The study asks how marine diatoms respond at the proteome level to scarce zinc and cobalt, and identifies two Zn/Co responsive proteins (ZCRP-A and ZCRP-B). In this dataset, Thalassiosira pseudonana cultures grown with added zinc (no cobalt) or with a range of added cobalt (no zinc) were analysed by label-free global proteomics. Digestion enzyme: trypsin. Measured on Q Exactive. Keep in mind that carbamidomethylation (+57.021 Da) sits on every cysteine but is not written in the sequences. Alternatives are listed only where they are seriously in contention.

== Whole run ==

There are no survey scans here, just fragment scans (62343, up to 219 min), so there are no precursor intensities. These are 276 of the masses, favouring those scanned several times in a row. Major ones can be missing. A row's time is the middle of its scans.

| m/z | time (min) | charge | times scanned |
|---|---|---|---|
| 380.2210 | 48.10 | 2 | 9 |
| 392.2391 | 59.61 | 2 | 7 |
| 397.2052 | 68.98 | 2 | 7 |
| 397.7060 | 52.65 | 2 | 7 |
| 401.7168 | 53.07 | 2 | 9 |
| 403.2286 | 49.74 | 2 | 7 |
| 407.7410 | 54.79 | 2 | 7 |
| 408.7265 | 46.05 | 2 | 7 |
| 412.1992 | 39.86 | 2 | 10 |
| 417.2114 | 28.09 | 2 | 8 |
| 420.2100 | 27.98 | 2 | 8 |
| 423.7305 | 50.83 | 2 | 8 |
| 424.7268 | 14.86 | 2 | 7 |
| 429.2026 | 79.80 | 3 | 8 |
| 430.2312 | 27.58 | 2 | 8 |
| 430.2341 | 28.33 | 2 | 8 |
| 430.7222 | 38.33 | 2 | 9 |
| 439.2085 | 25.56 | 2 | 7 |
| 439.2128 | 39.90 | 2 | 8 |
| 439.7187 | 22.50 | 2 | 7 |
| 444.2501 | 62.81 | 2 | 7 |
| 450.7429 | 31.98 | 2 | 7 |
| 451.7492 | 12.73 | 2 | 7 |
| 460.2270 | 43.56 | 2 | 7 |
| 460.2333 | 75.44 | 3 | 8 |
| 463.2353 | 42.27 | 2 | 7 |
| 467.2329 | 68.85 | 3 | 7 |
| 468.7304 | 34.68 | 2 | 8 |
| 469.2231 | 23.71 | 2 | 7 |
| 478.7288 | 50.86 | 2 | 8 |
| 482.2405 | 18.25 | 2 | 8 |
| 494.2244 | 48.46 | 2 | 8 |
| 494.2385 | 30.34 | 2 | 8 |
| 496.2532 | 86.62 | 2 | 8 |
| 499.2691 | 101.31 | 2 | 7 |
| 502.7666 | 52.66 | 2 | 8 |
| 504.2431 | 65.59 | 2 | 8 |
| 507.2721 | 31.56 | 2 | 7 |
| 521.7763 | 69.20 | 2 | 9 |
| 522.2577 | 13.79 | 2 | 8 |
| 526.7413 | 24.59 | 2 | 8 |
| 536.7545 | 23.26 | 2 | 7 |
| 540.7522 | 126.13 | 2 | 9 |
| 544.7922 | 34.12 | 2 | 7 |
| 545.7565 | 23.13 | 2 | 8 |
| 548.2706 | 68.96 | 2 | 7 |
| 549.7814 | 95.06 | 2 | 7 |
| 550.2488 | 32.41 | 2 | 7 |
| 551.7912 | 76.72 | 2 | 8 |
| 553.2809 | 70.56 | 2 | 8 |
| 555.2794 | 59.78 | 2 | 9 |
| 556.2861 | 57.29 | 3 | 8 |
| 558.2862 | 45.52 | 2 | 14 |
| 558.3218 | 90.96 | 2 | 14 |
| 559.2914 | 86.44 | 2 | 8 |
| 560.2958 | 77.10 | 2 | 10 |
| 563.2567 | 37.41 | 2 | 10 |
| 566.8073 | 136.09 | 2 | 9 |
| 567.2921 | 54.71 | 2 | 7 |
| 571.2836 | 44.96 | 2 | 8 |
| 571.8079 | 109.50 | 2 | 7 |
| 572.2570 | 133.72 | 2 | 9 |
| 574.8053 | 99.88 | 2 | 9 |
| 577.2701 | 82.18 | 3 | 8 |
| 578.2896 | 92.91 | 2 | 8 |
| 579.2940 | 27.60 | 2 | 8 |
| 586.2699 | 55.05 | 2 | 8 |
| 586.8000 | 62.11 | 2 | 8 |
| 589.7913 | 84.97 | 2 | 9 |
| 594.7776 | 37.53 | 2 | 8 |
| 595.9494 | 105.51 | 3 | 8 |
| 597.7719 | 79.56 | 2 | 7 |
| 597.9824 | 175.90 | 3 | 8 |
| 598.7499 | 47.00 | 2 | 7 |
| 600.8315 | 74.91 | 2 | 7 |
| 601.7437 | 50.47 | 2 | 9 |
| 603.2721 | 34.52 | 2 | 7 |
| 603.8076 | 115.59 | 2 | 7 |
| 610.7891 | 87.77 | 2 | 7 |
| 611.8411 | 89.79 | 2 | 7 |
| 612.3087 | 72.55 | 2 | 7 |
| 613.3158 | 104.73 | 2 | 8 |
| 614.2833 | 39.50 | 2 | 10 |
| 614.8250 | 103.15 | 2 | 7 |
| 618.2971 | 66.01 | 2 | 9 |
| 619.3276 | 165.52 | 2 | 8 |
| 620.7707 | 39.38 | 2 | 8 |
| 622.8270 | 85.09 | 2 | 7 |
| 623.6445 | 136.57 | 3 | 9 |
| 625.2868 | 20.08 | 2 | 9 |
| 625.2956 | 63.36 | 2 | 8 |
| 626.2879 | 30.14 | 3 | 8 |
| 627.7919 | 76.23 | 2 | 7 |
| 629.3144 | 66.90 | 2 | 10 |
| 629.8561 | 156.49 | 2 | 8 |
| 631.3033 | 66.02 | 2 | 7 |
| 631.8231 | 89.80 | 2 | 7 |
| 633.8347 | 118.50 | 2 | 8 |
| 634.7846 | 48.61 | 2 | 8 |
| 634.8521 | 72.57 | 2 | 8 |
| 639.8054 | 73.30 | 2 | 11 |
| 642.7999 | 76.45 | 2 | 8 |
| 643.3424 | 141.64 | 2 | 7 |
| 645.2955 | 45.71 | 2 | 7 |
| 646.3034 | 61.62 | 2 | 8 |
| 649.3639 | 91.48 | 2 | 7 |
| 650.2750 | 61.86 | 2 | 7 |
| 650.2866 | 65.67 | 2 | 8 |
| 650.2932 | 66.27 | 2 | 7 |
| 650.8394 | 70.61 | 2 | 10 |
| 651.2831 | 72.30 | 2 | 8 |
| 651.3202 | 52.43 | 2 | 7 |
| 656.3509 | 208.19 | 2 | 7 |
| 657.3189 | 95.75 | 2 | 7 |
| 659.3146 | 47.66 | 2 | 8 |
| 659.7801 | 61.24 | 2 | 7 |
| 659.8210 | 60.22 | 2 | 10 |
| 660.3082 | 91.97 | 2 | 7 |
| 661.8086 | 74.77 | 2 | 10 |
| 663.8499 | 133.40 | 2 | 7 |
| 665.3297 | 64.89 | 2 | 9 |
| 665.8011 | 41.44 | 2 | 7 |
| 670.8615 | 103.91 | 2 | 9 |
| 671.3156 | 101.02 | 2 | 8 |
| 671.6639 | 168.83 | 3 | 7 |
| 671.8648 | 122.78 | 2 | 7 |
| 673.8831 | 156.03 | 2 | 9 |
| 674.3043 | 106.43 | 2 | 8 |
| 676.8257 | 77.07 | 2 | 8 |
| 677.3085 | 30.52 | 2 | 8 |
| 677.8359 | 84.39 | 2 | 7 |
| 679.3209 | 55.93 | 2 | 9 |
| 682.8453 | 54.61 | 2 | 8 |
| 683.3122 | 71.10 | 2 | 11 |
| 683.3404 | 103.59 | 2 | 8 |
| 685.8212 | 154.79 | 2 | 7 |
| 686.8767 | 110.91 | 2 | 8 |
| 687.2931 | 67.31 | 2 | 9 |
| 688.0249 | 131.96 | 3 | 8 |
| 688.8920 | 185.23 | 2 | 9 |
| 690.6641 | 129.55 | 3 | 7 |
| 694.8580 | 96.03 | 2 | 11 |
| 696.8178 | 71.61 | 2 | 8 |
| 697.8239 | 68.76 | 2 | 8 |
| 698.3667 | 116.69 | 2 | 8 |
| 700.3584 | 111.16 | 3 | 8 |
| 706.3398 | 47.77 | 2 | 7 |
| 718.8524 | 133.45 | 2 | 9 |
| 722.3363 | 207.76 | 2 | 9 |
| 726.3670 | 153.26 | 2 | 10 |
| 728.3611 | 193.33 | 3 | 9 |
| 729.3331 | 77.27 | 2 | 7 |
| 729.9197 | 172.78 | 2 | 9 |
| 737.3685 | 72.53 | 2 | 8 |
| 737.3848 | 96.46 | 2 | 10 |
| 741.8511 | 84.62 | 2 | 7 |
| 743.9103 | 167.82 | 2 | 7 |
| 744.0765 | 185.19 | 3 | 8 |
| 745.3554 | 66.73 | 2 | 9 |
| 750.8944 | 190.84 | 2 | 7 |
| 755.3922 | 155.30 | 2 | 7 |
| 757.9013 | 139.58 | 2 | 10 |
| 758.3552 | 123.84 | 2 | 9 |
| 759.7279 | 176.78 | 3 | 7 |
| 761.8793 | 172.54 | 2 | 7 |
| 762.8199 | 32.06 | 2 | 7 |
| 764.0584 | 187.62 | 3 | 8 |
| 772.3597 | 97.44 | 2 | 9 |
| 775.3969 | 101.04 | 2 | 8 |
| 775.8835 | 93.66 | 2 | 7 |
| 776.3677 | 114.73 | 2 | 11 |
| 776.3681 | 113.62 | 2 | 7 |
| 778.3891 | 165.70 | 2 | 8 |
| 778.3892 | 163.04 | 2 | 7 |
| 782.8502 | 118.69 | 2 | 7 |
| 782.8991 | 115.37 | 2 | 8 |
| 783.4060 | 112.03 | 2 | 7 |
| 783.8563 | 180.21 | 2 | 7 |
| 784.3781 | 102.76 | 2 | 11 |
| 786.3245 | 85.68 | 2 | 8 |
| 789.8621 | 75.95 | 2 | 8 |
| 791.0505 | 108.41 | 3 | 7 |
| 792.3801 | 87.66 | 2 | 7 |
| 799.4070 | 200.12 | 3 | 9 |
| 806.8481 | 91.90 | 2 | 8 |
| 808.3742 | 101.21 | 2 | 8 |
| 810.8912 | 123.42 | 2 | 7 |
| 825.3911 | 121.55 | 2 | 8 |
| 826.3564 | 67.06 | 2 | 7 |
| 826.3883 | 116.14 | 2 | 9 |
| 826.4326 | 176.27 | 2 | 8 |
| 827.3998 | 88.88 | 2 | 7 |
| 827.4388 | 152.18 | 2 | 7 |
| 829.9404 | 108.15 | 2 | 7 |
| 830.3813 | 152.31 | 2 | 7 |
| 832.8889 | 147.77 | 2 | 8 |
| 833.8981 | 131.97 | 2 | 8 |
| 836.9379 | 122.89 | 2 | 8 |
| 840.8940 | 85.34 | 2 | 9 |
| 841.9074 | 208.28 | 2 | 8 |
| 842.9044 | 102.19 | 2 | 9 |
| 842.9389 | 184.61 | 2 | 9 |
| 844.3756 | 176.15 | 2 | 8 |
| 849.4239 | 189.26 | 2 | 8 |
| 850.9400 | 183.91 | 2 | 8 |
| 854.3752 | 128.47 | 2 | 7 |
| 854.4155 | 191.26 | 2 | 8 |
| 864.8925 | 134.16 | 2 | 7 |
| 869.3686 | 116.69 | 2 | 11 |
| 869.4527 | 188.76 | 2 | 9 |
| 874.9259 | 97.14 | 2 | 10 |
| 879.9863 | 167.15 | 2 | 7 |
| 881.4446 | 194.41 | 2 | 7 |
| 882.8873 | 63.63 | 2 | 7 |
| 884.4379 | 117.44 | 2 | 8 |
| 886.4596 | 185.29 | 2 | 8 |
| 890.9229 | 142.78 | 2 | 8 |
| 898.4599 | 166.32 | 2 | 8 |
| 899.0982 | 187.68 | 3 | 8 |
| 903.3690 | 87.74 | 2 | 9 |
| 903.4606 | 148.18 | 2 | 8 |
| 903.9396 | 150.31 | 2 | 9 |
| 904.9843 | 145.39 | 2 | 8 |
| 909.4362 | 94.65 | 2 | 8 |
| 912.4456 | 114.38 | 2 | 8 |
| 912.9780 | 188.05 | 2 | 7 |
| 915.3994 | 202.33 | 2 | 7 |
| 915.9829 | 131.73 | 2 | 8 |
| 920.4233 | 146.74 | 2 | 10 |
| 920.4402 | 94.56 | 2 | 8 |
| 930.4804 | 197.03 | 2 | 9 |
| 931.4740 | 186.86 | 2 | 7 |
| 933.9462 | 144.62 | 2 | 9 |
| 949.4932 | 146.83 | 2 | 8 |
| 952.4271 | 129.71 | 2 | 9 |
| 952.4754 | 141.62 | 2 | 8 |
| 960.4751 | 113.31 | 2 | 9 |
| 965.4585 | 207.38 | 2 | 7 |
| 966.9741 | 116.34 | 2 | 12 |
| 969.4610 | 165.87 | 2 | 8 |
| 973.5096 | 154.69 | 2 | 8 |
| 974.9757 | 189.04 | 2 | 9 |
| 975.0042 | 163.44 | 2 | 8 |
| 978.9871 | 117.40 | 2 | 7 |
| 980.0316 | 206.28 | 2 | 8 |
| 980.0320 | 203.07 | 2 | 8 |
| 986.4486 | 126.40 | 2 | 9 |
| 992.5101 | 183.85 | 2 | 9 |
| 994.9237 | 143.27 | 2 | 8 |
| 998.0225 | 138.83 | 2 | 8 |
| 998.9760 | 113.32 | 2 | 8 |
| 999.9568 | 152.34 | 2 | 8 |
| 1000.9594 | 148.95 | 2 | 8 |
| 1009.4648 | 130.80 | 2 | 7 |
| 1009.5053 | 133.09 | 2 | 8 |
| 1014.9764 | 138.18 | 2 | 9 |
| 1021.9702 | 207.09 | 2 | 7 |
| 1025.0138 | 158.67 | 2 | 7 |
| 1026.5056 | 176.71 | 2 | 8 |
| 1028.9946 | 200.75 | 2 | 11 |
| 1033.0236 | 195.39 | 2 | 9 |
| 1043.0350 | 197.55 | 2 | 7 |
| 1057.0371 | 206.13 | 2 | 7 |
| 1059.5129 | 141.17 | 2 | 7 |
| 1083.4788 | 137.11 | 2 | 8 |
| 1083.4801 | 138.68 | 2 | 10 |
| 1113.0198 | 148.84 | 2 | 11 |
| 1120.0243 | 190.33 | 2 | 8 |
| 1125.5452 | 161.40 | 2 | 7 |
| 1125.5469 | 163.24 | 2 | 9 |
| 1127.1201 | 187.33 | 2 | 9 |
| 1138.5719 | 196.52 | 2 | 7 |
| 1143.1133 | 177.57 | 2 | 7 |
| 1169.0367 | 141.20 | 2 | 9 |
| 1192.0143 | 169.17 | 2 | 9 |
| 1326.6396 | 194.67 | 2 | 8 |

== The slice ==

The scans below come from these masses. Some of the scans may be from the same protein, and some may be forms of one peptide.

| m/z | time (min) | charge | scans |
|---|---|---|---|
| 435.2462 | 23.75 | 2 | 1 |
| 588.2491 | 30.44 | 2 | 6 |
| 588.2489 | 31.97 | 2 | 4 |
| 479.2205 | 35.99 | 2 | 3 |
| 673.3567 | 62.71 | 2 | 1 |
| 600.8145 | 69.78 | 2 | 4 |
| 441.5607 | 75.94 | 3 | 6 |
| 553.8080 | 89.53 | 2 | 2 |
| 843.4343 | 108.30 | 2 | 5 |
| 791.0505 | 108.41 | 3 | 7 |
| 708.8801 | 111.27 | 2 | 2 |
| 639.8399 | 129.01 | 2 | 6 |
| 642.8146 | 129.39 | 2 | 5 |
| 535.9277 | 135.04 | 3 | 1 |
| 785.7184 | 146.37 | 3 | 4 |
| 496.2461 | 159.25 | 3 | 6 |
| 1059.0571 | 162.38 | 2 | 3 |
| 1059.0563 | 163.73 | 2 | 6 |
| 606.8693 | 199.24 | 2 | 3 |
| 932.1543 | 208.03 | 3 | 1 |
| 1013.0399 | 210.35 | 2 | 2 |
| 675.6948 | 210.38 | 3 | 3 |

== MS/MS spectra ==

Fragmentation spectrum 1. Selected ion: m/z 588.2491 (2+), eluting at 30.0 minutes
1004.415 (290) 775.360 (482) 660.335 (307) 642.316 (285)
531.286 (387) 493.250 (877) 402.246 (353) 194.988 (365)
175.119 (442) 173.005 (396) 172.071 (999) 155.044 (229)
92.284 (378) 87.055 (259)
Fragment ions:
- y1 +R, 175.119
- y3 +NL, 402.246
- y4 +E, 531.286
- y5 +E, 660.335
- y6 +D, 775.360
- y8 +ND, 1004.415
- b2 +GN, 172.071
- y5-H2O, 642.316
- b2-NH3, 155.044
- imm(N), 87.055
Likeliest peptide: GNNDDEENLR
Chance of being right: 99%

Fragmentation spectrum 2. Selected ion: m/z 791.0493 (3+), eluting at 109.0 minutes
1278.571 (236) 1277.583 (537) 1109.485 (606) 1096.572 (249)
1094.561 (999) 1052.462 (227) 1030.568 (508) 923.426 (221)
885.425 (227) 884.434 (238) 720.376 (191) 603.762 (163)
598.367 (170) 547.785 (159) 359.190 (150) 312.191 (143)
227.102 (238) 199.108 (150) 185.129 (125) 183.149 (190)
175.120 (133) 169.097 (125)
Fragment ions:
- y1 +R, 175.120
- y7, 884.434
- y9 +PI, 1094.561
- y9 2+, 547.785
- b9, 923.426
- b10 +E, 1052.462
- b11 +G, 1109.485
- b12 2+ +P, 603.762
- b13 +A, 1277.583
- y9-CH4SO, 1030.568
- PA internal, 169.097
- AL internal, 185.129
- PIT internal, 312.191
Likeliest peptide: AEQGSHVVDEGPAPITYM[Oxidation]NALR
Chance of being right: 90%

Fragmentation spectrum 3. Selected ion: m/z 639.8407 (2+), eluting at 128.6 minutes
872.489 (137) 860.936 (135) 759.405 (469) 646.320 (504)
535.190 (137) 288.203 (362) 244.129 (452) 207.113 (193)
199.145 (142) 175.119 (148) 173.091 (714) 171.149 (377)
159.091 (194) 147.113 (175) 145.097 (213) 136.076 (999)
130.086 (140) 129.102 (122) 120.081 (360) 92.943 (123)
Fragment ions:
- y1 +K, 147.113
- y5, 646.320
- y6 +I, 759.405
- y7 +I, 872.489
- b2 +TA, 173.091
- b3 +A, 244.129
- y1-H2O, 129.102
- y1-NH3, 130.086
- a2, 145.097
- imm(Y), 136.076
Likeliest peptide: TAAYIIPCLEK
Chance of being right: 99%

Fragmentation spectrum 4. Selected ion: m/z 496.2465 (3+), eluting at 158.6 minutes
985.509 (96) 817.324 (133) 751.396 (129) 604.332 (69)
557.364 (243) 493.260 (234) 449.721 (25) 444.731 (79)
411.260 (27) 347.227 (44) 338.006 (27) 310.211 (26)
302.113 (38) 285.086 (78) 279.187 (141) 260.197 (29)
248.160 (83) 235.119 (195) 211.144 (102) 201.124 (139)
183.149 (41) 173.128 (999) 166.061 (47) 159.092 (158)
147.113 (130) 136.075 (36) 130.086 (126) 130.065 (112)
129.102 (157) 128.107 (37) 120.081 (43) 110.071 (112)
Fragment ions:
- y1 +K, 147.113
- y2 +L, 260.197
- y6, 604.332
- y7 +F, 751.396
- y8 2+ +H, 444.731
- y9 +P, 985.509
- y9 2+, 493.260
- b2 +SI, 201.124
- y1-H2O, 129.102
- y1-NH3, 130.086
- a2, 173.128
- PH internal, 235.119
- WD internal, 302.113
- imm(H), 110.071
- imm(F), 120.081
- imm(W), 159.092
Likeliest peptide: SIWDPHFGESALK
Chance of being right: 99%

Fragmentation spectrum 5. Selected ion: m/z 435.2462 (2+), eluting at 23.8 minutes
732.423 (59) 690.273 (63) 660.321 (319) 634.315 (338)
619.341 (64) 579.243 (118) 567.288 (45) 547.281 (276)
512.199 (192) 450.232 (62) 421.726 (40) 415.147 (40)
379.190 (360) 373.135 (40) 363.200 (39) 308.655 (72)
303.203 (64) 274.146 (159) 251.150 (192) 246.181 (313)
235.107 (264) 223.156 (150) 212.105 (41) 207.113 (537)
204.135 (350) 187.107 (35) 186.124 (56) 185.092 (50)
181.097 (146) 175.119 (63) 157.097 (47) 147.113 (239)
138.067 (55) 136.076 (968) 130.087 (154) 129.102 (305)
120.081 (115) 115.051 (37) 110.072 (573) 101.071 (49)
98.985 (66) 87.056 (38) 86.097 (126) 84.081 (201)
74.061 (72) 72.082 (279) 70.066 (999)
Fragment ions:
- y1 +K, 147.113
- y2 +G, 204.135
- y3 +V, 303.203
- y6 +TNT, 619.341
- y7 +L, 732.423
- b2 +HL, 251.150
- b5 +TNT, 567.288
- y1-H2O, 129.102
- y1-NH3, 130.087
- y2-H2O, 186.124
- y2-NH3, 187.107
- a2, 223.156
- imm(V), 72.082
- imm(T), 74.061
- imm(K-NH3), 84.081
- imm(L/I), 86.097
- imm(N), 87.056
- imm(H), 110.072
Likeliest peptide: HLTNTVGK
Chance of being right: 99%

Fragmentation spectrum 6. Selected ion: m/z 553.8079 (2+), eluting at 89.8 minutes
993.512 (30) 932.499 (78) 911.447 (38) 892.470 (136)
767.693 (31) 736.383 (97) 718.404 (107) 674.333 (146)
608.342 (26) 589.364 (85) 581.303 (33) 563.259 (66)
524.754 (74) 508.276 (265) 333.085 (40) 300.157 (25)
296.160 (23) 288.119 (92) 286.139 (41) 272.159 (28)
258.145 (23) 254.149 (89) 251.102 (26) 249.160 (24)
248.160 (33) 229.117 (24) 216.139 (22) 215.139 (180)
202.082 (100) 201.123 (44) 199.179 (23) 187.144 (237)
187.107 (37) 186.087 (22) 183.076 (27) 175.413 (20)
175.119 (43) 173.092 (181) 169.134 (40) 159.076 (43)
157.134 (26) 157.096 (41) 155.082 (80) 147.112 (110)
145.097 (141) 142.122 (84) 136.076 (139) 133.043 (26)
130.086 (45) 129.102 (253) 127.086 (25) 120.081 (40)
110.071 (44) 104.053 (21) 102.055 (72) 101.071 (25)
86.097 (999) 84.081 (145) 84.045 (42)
Fragment ions:
- y1 +K, 147.112
- y2 +T, 248.160
- y4 +PY, 508.276
- y6 +EV, 736.383
- y8 +GV, 892.470
- y9 +T, 993.512
- b2 +LT, 215.139
- b3 +G, 272.159
- y1-H2O, 129.102
- y1-NH3, 130.086
- b3-H2O, 254.149
- a2, 187.144
- GV internal, 157.096
- TG internal, 159.076
- VE-CO internal, 201.123
- VE internal, 229.117
- TGV internal, 258.145
- GVE internal, 286.139
- imm(E-H2O), 84.045
- imm(K-NH3), 84.081
- imm(L/I), 86.097
- imm(E), 102.055
- imm(Y), 136.076
- b2 M+1, 216.139
Likeliest peptide: LTGVEVPYTK
Chance of being right: 99%

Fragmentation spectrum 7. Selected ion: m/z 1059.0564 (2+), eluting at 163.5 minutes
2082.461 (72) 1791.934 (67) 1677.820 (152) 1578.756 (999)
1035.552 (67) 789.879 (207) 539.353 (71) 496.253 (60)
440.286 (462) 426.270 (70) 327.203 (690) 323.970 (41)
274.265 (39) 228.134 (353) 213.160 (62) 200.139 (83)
Fragment ions:
- y4, 496.253
- y9, 1035.552
- y14, 1578.756
- y14 2+, 789.879
- y15 +V, 1677.820
- b2 +NI, 228.134
- b3 +V, 327.203
- b4 +I, 440.286
- b5 +V, 539.353
- a2, 200.139
- IV internal, 213.160
Likeliest peptide: NIVIVPGCQTPTELVSAYR
Chance of being right: 90%

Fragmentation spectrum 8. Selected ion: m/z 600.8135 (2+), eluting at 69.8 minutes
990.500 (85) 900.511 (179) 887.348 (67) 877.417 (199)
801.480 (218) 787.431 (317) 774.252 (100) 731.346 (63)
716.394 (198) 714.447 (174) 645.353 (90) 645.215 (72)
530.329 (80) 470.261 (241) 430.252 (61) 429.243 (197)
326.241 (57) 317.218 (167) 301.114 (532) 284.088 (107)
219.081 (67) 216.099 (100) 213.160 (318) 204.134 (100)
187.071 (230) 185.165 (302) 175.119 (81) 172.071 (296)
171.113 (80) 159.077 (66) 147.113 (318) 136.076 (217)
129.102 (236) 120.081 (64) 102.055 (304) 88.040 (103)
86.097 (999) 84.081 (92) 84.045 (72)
Fragment ions:
- y1 +K, 147.113
- y5, 530.329
- y6 +D, 645.353
- y7 +A, 716.394
- y8 +A, 787.431
- y9 +L, 900.511
- b2 +NG, 172.071
- b3 +E, 301.114
- y1-H2O, 129.102
- b3-NH3, 284.088
- GE-CO internal, 159.077
- IV-CO internal, 185.165
- GE internal, 187.071
- IV internal, 213.160
- imm(E-H2O), 84.045
- imm(K-NH3), 84.081
- imm(L/I), 86.097
- imm(D), 88.040
- imm(E), 102.055
Likeliest peptide: NGELAADGNIVK
Chance of being right: 99%

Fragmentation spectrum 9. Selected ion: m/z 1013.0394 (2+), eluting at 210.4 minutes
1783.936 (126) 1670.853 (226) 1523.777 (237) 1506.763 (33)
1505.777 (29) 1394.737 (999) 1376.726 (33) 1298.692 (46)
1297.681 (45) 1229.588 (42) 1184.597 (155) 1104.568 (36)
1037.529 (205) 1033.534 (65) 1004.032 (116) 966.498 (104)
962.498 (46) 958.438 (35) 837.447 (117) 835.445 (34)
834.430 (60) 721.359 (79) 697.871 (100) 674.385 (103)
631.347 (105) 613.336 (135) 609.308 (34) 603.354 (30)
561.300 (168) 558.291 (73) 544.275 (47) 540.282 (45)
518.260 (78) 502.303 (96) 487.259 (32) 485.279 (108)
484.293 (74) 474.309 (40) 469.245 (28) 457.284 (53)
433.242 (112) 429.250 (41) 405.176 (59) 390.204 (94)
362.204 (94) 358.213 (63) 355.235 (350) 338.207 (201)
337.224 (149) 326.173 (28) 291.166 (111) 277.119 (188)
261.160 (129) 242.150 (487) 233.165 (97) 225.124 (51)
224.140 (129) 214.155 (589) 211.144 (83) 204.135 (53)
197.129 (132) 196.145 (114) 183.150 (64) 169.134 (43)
Fragment ions:
- y2 +GK, 204.135
- y3 +S, 291.166
- y4 +A, 362.204
- y5 +A, 433.242
- y6 +Q, 561.300
- y7 +I, 674.385
- y8 +Y, 837.447
- y9 +E, 966.498
- y10 +A, 1037.529
- y11 +F, 1184.597
- y12 +L, 1297.681
- y13 +P, 1394.737
- y13 2+, 697.871
- y14 +E, 1523.777
- y15 +F, 1670.853
- y16 +L, 1783.936
- b2 +QI, 242.150
- b3 +L, 355.235
- b4 +F, 502.303
- b5 +E, 631.347
- y6-NH3, 544.275
- y13-H2O, 1376.726
- y14-H2O, 1505.777
- y14-NH3, 1506.763
- b2-H2O, 224.140
- b2-NH3, 225.124
- b3-H2O, 337.224
- b3-NH3, 338.207
- b4-H2O, 484.293
- b4-NH3, 485.279
- b5-H2O, 613.336
- a2, 214.155
- a4, 474.309
- a5, 603.354
- p-H2O 2+, 1004.032
- PL-CO internal, 183.150
- PL internal, 211.144
- LF-CO internal, 233.165
- LF internal, 261.160
- FE internal, 277.119
- PLF internal, 358.213
- LFE internal, 390.204
- PLFA internal, 429.250
- LFEP internal, 487.259
- PLFAE internal, 558.291
- PLFAEY internal, 721.359
- y12 M+1, 1298.692
Likeliest peptide: QILFEPLFAEYIQAASGK
Chance of being right: 99%

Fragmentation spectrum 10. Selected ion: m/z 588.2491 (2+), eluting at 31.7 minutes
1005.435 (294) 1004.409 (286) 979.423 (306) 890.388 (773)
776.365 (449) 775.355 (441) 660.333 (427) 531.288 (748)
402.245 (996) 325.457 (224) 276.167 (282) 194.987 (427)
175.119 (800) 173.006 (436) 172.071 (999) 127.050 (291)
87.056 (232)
Same precursor as scan 1, but 2 min later. Shared peaks include that scan's b2, y1, y3, y4, y5 and y6.
Fragment ions:
- y1 +R, 175.119
- y3 +NL, 402.245
- y4 +E, 531.288
- y5 +E, 660.333
- y6 +D, 775.355
- y7 +D, 890.388
- b2 +GN, 172.071
- imm(N), 87.056
Likeliest peptide: GNNDDEENLR
Chance of being right: 99%

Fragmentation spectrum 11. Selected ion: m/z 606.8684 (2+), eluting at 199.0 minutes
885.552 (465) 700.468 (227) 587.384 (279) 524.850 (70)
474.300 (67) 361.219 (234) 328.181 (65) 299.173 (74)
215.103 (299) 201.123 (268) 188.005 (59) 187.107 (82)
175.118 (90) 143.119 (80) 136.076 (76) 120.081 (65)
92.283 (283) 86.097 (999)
Fragment ions:
- y1 +R, 175.118
- y3 +SV, 361.219
- y4 +L, 474.300
- y5 +L, 587.384
- y6 +I, 700.468
- y8 +GQ, 885.552
- b2 +VD, 215.103
- b3 +I, 328.181
- a2, 187.107
- LS internal, 201.123
- IGQ internal, 299.173
- imm(L/I), 86.097
Likeliest peptide: VDIGQILLSVR
Chance of being right: 85%
Not ruled out: VDIGQILISVR (prob. 15%)
Leucine and isoleucine cannot be told apart here.

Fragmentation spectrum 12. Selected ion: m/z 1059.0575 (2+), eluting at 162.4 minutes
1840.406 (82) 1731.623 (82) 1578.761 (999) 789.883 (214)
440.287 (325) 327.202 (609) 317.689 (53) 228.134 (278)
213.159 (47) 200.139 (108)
The same precursor as scan 7. Recurring here: that scan's b2, b3, b4, y14 and y14 2+.
Fragment ions:
- y14, 1578.761
- y14 2+, 789.883
- b2 +NI, 228.134
- b3 +V, 327.202
- b4 +I, 440.287
- a2, 200.139
- IV internal, 213.159
Likeliest peptide: NIVIVPGCQTPTELVSAYR
Chance of being right: 60%

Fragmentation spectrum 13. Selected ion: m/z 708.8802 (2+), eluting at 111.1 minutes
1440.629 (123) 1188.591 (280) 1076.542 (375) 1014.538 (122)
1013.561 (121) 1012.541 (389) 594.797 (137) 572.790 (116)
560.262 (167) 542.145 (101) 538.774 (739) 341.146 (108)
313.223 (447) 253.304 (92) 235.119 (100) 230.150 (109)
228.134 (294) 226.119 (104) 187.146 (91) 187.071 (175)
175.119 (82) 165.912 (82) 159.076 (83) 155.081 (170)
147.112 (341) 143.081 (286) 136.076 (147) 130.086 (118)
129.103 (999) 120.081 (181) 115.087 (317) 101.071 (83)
Fragment ions: -
Likeliest peptide: no peptide assigned

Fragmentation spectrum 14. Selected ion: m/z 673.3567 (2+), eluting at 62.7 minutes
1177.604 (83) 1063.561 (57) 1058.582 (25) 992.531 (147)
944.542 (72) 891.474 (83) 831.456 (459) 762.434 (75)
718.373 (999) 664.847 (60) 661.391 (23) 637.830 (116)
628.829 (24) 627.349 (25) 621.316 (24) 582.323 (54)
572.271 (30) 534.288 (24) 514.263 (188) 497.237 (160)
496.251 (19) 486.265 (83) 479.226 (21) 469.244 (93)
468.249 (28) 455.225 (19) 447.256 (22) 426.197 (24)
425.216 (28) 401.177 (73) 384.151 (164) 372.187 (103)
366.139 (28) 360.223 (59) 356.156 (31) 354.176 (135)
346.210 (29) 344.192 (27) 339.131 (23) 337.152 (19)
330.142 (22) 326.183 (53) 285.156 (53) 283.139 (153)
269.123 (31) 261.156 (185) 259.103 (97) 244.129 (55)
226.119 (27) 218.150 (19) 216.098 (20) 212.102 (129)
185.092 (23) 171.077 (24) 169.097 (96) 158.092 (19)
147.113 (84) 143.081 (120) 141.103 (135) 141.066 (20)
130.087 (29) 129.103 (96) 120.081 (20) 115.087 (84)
Fragment ions:
- y1 +K, 147.113
- y2 +N, 261.156
- y3 +V, 360.223
- y6 +TSL, 661.391
- y7 +T, 762.434
- y8 +E, 891.474
- y9 +T, 992.531
- y10 +A, 1063.561
- y11 +N, 1177.604
- y12 2+ +P, 637.830
- b2 +AP, 169.097
- b3 +N, 283.139
- b4 +A, 354.176
- b5 +T, 455.225
- y1-H2O, 129.103
- y1-NH3, 130.087
- y2-NH3, 244.129
- y12-H2O 2+, 628.829
- b4-NH3, 337.152
- a2, 141.103
- a4, 326.183
Likeliest peptide: APNATETTSLVNK
Chance of being right: 90%
Likely also present: AASGNIIPSSTGAAK (2+), giving b2 143.081, y2 218.150, y4 346.210, b5 401.177, y5 447.256, b6 514.263, y6 534.288, y7 621.316, b7 627.349, y8 718.373, y9 831.456, y10 944.542, y11 1058.582

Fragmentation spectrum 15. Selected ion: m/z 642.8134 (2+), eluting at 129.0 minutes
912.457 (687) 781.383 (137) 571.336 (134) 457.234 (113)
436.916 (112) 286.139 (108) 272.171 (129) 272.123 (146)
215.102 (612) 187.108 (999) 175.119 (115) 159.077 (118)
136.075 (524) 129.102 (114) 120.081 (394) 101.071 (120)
Fragment ions:
- y1 +R, 175.119
- y2 +P, 272.171
- y4 +WI, 571.336
- y7 +PDE, 912.457
- b2 +DV, 215.102
- b3 +G, 272.123
- a2, 187.108
- GT internal, 159.077
Likeliest peptide: DVGTPDEWIPR
Chance of being right: 99%

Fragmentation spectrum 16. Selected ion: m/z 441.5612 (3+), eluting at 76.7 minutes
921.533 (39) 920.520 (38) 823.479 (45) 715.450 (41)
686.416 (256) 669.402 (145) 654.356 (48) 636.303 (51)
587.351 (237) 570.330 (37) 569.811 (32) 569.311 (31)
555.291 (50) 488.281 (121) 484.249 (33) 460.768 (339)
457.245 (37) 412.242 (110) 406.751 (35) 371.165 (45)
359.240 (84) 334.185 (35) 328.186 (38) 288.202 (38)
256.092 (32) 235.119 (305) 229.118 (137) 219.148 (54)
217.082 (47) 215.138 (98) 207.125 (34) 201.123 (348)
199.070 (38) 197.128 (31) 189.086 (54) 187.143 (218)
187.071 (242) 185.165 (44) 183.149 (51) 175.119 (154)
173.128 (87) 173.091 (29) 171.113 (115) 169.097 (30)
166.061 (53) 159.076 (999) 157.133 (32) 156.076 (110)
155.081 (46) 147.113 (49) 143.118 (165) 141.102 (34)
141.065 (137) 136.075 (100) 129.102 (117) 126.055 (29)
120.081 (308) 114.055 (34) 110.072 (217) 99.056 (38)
Fragment ions:
- y1 +R, 175.119
- y2 +I, 288.202
- y3 +A, 359.240
- y4 +E, 488.281
- y5 +V, 587.351
- y6 +V, 686.416
- y7 +H, 823.479
- y7 2+, 412.242
- y8 +P, 920.520
- y8 2+, 460.768
- b2 +DA, 187.071
- y5-NH3, 570.330
- b3-H2O, 256.092
- a2, 159.076
- SE-CO internal, 189.086
- SE-H2O internal, 199.070
- VE-CO internal, 201.123
- PH-CO internal, 207.125
- SE internal, 217.082
- VE internal, 229.118
- PH internal, 235.119
- VVE internal, 328.186
- PHV internal, 334.185
- imm(H), 110.072
Likeliest peptide: DASEPHVVEAIR
Chance of being right: 99%

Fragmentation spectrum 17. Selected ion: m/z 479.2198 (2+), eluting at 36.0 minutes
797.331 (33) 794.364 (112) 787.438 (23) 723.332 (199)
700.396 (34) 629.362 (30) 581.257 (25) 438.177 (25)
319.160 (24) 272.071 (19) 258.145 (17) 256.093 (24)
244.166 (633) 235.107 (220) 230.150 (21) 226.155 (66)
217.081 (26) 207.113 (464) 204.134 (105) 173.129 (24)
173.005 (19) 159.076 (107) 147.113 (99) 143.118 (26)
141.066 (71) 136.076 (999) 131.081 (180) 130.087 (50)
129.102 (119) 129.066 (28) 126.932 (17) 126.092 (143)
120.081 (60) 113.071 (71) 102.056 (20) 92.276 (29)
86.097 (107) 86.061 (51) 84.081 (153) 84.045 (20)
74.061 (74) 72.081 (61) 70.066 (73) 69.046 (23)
Fragment ions:
- y1 +K, 147.113
- y2 +P, 244.166
- y7, 723.332
- y8 +A, 794.364
- b2 +YA, 235.107
- y1-H2O, 129.102
- y1-NH3, 130.087
- y2-H2O, 226.155
- a2, 207.113
- AG internal, 129.066
- imm(P), 70.066
- imm(K-NH3), 84.081
- imm(Y), 136.076
Likeliest peptide: YAGGYSDPK
Chance of being right: 95%

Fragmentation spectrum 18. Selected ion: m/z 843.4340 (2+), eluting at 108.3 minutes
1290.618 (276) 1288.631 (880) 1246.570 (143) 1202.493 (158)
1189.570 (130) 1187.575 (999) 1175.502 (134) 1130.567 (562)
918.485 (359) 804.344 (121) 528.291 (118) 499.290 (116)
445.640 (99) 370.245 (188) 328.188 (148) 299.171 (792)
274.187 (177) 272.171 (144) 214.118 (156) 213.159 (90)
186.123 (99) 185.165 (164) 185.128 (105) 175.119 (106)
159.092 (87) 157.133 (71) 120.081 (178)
Fragment ions:
- y1 +R, 175.119
- y2 +P, 272.171
- y5 +QGA, 528.291
- y9, 918.485
- y11 +PD, 1130.567
- y12 +G, 1187.575
- y13 +T, 1288.631
- b2 +AL, 185.128
- b3 +N, 299.171
- b5 +VT, 499.290
- a2, 157.133
- NV-CO internal, 186.123
- NV internal, 214.118
- imm(F), 120.081
Likeliest peptide: ALNVTGPDGSFVQGAPR
Chance of being right: 99%

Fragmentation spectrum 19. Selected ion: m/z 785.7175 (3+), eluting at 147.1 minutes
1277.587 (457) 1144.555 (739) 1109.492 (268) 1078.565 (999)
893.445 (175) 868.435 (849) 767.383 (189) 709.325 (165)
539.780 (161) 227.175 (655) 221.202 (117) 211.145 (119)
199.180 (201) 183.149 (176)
Relative to scan 2, the neutral mass is about 16.00 Da lighter. Shared peaks include that scan's b11 and b13. Shifted by that mass, divided by the ion's charge: that scan's y7 to 868.435, y9 to 1078.565, y9 2+ to 539.780.
Fragment ions:
- y6, 767.383
- y7 +T, 868.435
- y9 +PI, 1078.565
- y9 2+, 539.780
- b7, 709.325
- b11, 1109.492
- b13 +PA, 1277.587
- PI-CO internal, 183.149
- PI internal, 211.145
Likeliest peptide: AEQGSHVVDEGPAPITYMNALR
Chance of being right: 60%

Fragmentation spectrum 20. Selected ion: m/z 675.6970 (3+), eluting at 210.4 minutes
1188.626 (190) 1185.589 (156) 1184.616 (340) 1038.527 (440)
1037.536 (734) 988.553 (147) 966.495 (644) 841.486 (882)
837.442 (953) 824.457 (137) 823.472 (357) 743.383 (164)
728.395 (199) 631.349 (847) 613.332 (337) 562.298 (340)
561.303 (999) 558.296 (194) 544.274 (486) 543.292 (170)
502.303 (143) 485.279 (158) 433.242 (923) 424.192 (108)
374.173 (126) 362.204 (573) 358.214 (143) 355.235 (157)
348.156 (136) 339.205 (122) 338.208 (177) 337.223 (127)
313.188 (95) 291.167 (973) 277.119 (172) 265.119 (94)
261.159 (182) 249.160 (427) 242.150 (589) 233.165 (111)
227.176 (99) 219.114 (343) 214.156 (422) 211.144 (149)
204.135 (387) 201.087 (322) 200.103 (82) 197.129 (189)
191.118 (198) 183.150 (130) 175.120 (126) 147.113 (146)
The same neutral mass as scan 9, at another charge and at about the same time. Recurring here: that scan's y2, y3, y4, y5, y6, y8, y9 and y10.
Fragment ions:
- y1 +K, 147.113
- y2 +G, 204.135
- y3 +S, 291.167
- y4 +A, 362.204
- y5 +A, 433.242
- y6 +Q, 561.303
- y8 +YI, 837.442
- y9 +E, 966.495
- y10 +A, 1037.536
- b2 +QI, 242.150
- b3 +L, 355.235
- b4 +F, 502.303
- b5 +E, 631.349
- b6 +P, 728.395
- b7 +L, 841.486
- b8 +F, 988.553
- b10 +AE, 1188.626
- y6-H2O, 543.292
- y6-NH3, 544.274
- b3-H2O, 337.223
- b3-NH3, 338.208
- b4-NH3, 485.279
- b5-H2O, 613.332
- b7-H2O, 823.472
- b7-NH3, 824.457
- a2, 214.156
- PL-CO internal, 183.150
- FA-CO internal, 191.118
- QA internal, 200.103
- AE internal, 201.087
- PL internal, 211.144
- FA internal, 219.114
- IL internal, 227.176
- LF-CO internal, 233.165
- LF internal, 261.159
- FE internal, 277.119
- IQA internal, 313.188
- FAE internal, 348.156
- PLF internal, 358.214
- FEP internal, 374.173
- PLFAE internal, 558.296
Likeliest peptide: QILFEPLFAEYIQAASGK
Chance of being right: 99%

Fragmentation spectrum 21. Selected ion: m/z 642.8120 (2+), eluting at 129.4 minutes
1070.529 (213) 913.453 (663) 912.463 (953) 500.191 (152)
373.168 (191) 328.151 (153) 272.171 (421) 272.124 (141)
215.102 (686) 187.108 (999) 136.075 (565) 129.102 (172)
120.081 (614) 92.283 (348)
The same precursor as scan 15 and at about the same time. Recurring here: that scan's b2, b3, y2 and y7.
Fragment ions:
- y2 +PR, 272.171
- y7, 912.463
- y9 +GT, 1070.529
- b2 +DV, 215.102
- b3 +G, 272.124
- b4 +T, 373.168
- a2, 187.108
Likeliest peptide: DVGTPDEWIPR
Chance of being right: 90%

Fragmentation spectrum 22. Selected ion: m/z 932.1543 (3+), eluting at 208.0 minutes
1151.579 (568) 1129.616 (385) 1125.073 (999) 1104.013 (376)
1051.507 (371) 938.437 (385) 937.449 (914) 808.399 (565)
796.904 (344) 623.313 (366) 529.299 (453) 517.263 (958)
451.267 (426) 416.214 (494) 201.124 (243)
Fragment ions:
- y3 +YLR, 451.267
- y5 +GD, 623.313
- y7 +NA, 808.399
- y8 +E, 937.449
- y10 +TL, 1151.579
- y15 2+, 796.904
- b5, 416.214
- b6 +L, 529.299
- LS internal, 201.124
Likeliest peptide: AVSSALPM[Oxidation]LSINPTSGVTLENAGDYLR at M+2
Chance of being right: 80%
Not ruled out: AVSSALP[Oxidation]MLSINPTSGVTLENAGDYLR at M+2 (prob. 5%); AVSSALPM[Oxidation]LSIN[Deamidated]PTSGVTLENAGDYLR at M+1 (prob. 5%)

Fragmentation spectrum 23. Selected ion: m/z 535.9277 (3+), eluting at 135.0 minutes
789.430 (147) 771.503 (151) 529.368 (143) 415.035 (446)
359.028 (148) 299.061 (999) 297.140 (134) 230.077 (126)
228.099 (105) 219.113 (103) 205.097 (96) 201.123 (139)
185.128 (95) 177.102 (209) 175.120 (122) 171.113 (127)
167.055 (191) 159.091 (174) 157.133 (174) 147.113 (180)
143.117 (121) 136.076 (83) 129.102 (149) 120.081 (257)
Fragment ions: -
Likeliest peptide: unidentified

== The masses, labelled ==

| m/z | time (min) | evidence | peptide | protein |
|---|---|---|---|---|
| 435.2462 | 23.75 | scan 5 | HLTNTVGK | RL10 |
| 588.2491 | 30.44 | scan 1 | GNNDDEENLR | Major facilitator superfamily (MFS) profile domain-containing protein (B8C1V2) |
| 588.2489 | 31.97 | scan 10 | GNNDDEENLR | Major facilitator superfamily (MFS) profile domain-containing protein (B8C1V2) |
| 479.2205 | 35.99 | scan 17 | YAGGYSDPK | phosphatidyl-N-methylethanolamine N-methyltransferase (B5YMK1) |
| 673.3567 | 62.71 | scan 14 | APNATETTSLVNK | Major facilitator superfamily (MFS) profile domain-containing protein (B8C1V2) |
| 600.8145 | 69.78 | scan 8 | NGELAADGNIVK | RL10 |
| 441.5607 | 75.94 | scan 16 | DASEPHVVEAIR | RL10 |
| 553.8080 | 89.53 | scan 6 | LTGVEVPYTK | Uncharacterized protein (B8C3T7) |
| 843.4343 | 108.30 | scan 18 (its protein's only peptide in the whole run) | ALNVTGPDGSFVQGAPR | Cold-shock DNA-binding domain-containing protein (B8C1C4) (rests on one peptide) |
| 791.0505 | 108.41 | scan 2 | AEQGSHVVDEGPAPITYM[Oxidation]NALR | Major facilitator superfamily (MFS) profile domain-containing protein (B8C1V2) |
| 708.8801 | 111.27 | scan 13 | unlabelled | - |
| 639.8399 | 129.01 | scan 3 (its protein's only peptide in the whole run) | TAAYIIPCLEK | RNA helicase (B8BVK5) (rests on one peptide) |
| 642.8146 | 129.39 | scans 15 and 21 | DVGTPDEWIPR | Nitrate reductase (B8CEC4) |
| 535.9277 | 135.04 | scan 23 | unlabelled | - |
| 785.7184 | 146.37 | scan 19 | AEQGSHVVDEGPAPITYMNALR (uncertain) | Major facilitator superfamily (MFS) profile domain-containing protein (B8C1V2), if the peptide is right |
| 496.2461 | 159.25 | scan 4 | SIWDPHFGESALK | psaB |
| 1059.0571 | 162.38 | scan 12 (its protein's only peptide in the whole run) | NIVIVPGCQTPTELVSAYR (uncertain) | 2-dehydro-3-deoxyphosphogluconate aldolase (B8CGI1), if the peptide is right (rests on one peptide) |
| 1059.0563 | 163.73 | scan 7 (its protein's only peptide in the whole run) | NIVIVPGCQTPTELVSAYR | 2-dehydro-3-deoxyphosphogluconate aldolase (B8CGI1) (rests on one peptide) |
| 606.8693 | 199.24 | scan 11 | VDIGQILLSVR | RL10 |
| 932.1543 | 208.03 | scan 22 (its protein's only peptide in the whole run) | AVSSALPM[Oxidation]LSINPTSGVTLENAGDYLR at M+2 (modification uncertain) | 2-dehydro-3-deoxyphosphogluconate aldolase (B8CGI1) (rests on one peptide) |
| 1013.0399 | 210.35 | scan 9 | QILFEPLFAEYIQAASGK | psaB |
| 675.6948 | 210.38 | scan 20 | QILFEPLFAEYIQAASGK | psaB |

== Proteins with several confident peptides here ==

- Scans 1, 2, 10 and 14: 3 peptides of Major facilitator superfamily (MFS) profile domain-containing protein (THAPSDRAFT_22565, B8C1V2, Thalassiosira pseudonana). These scans cover residues 2-24 and 248-269 of its 478 residues. Scan 19 may belong here too.
- Scans 4, 9 and 20: 2 peptides of Photosystem I P700 chlorophyll a apoprotein A2 (psaB, A0T0M9, Thalassiosira pseudonana). These scans cover residues 90-102 and 451-468 of its 733 residues.
- Scans 5, 8, 11 and 16: 4 peptides of RL10, ribosomal protein 10 60S large ribosomal subunit (RL10, B8C3Y3, Thalassiosira pseudonana). These scans cover residues 75-82, 129-139, 142-153 and 187-198 of its 217 residues.
- Scans 7 and 22: 2 peptides of 2-dehydro-3-deoxyphosphogluconate aldolase (THAPSDRAFT_38807, B8CGI1, Thalassiosira pseudonana). These scans cover residues 77-95 and 116-142 of its 157 residues. Scan 12 may belong here too.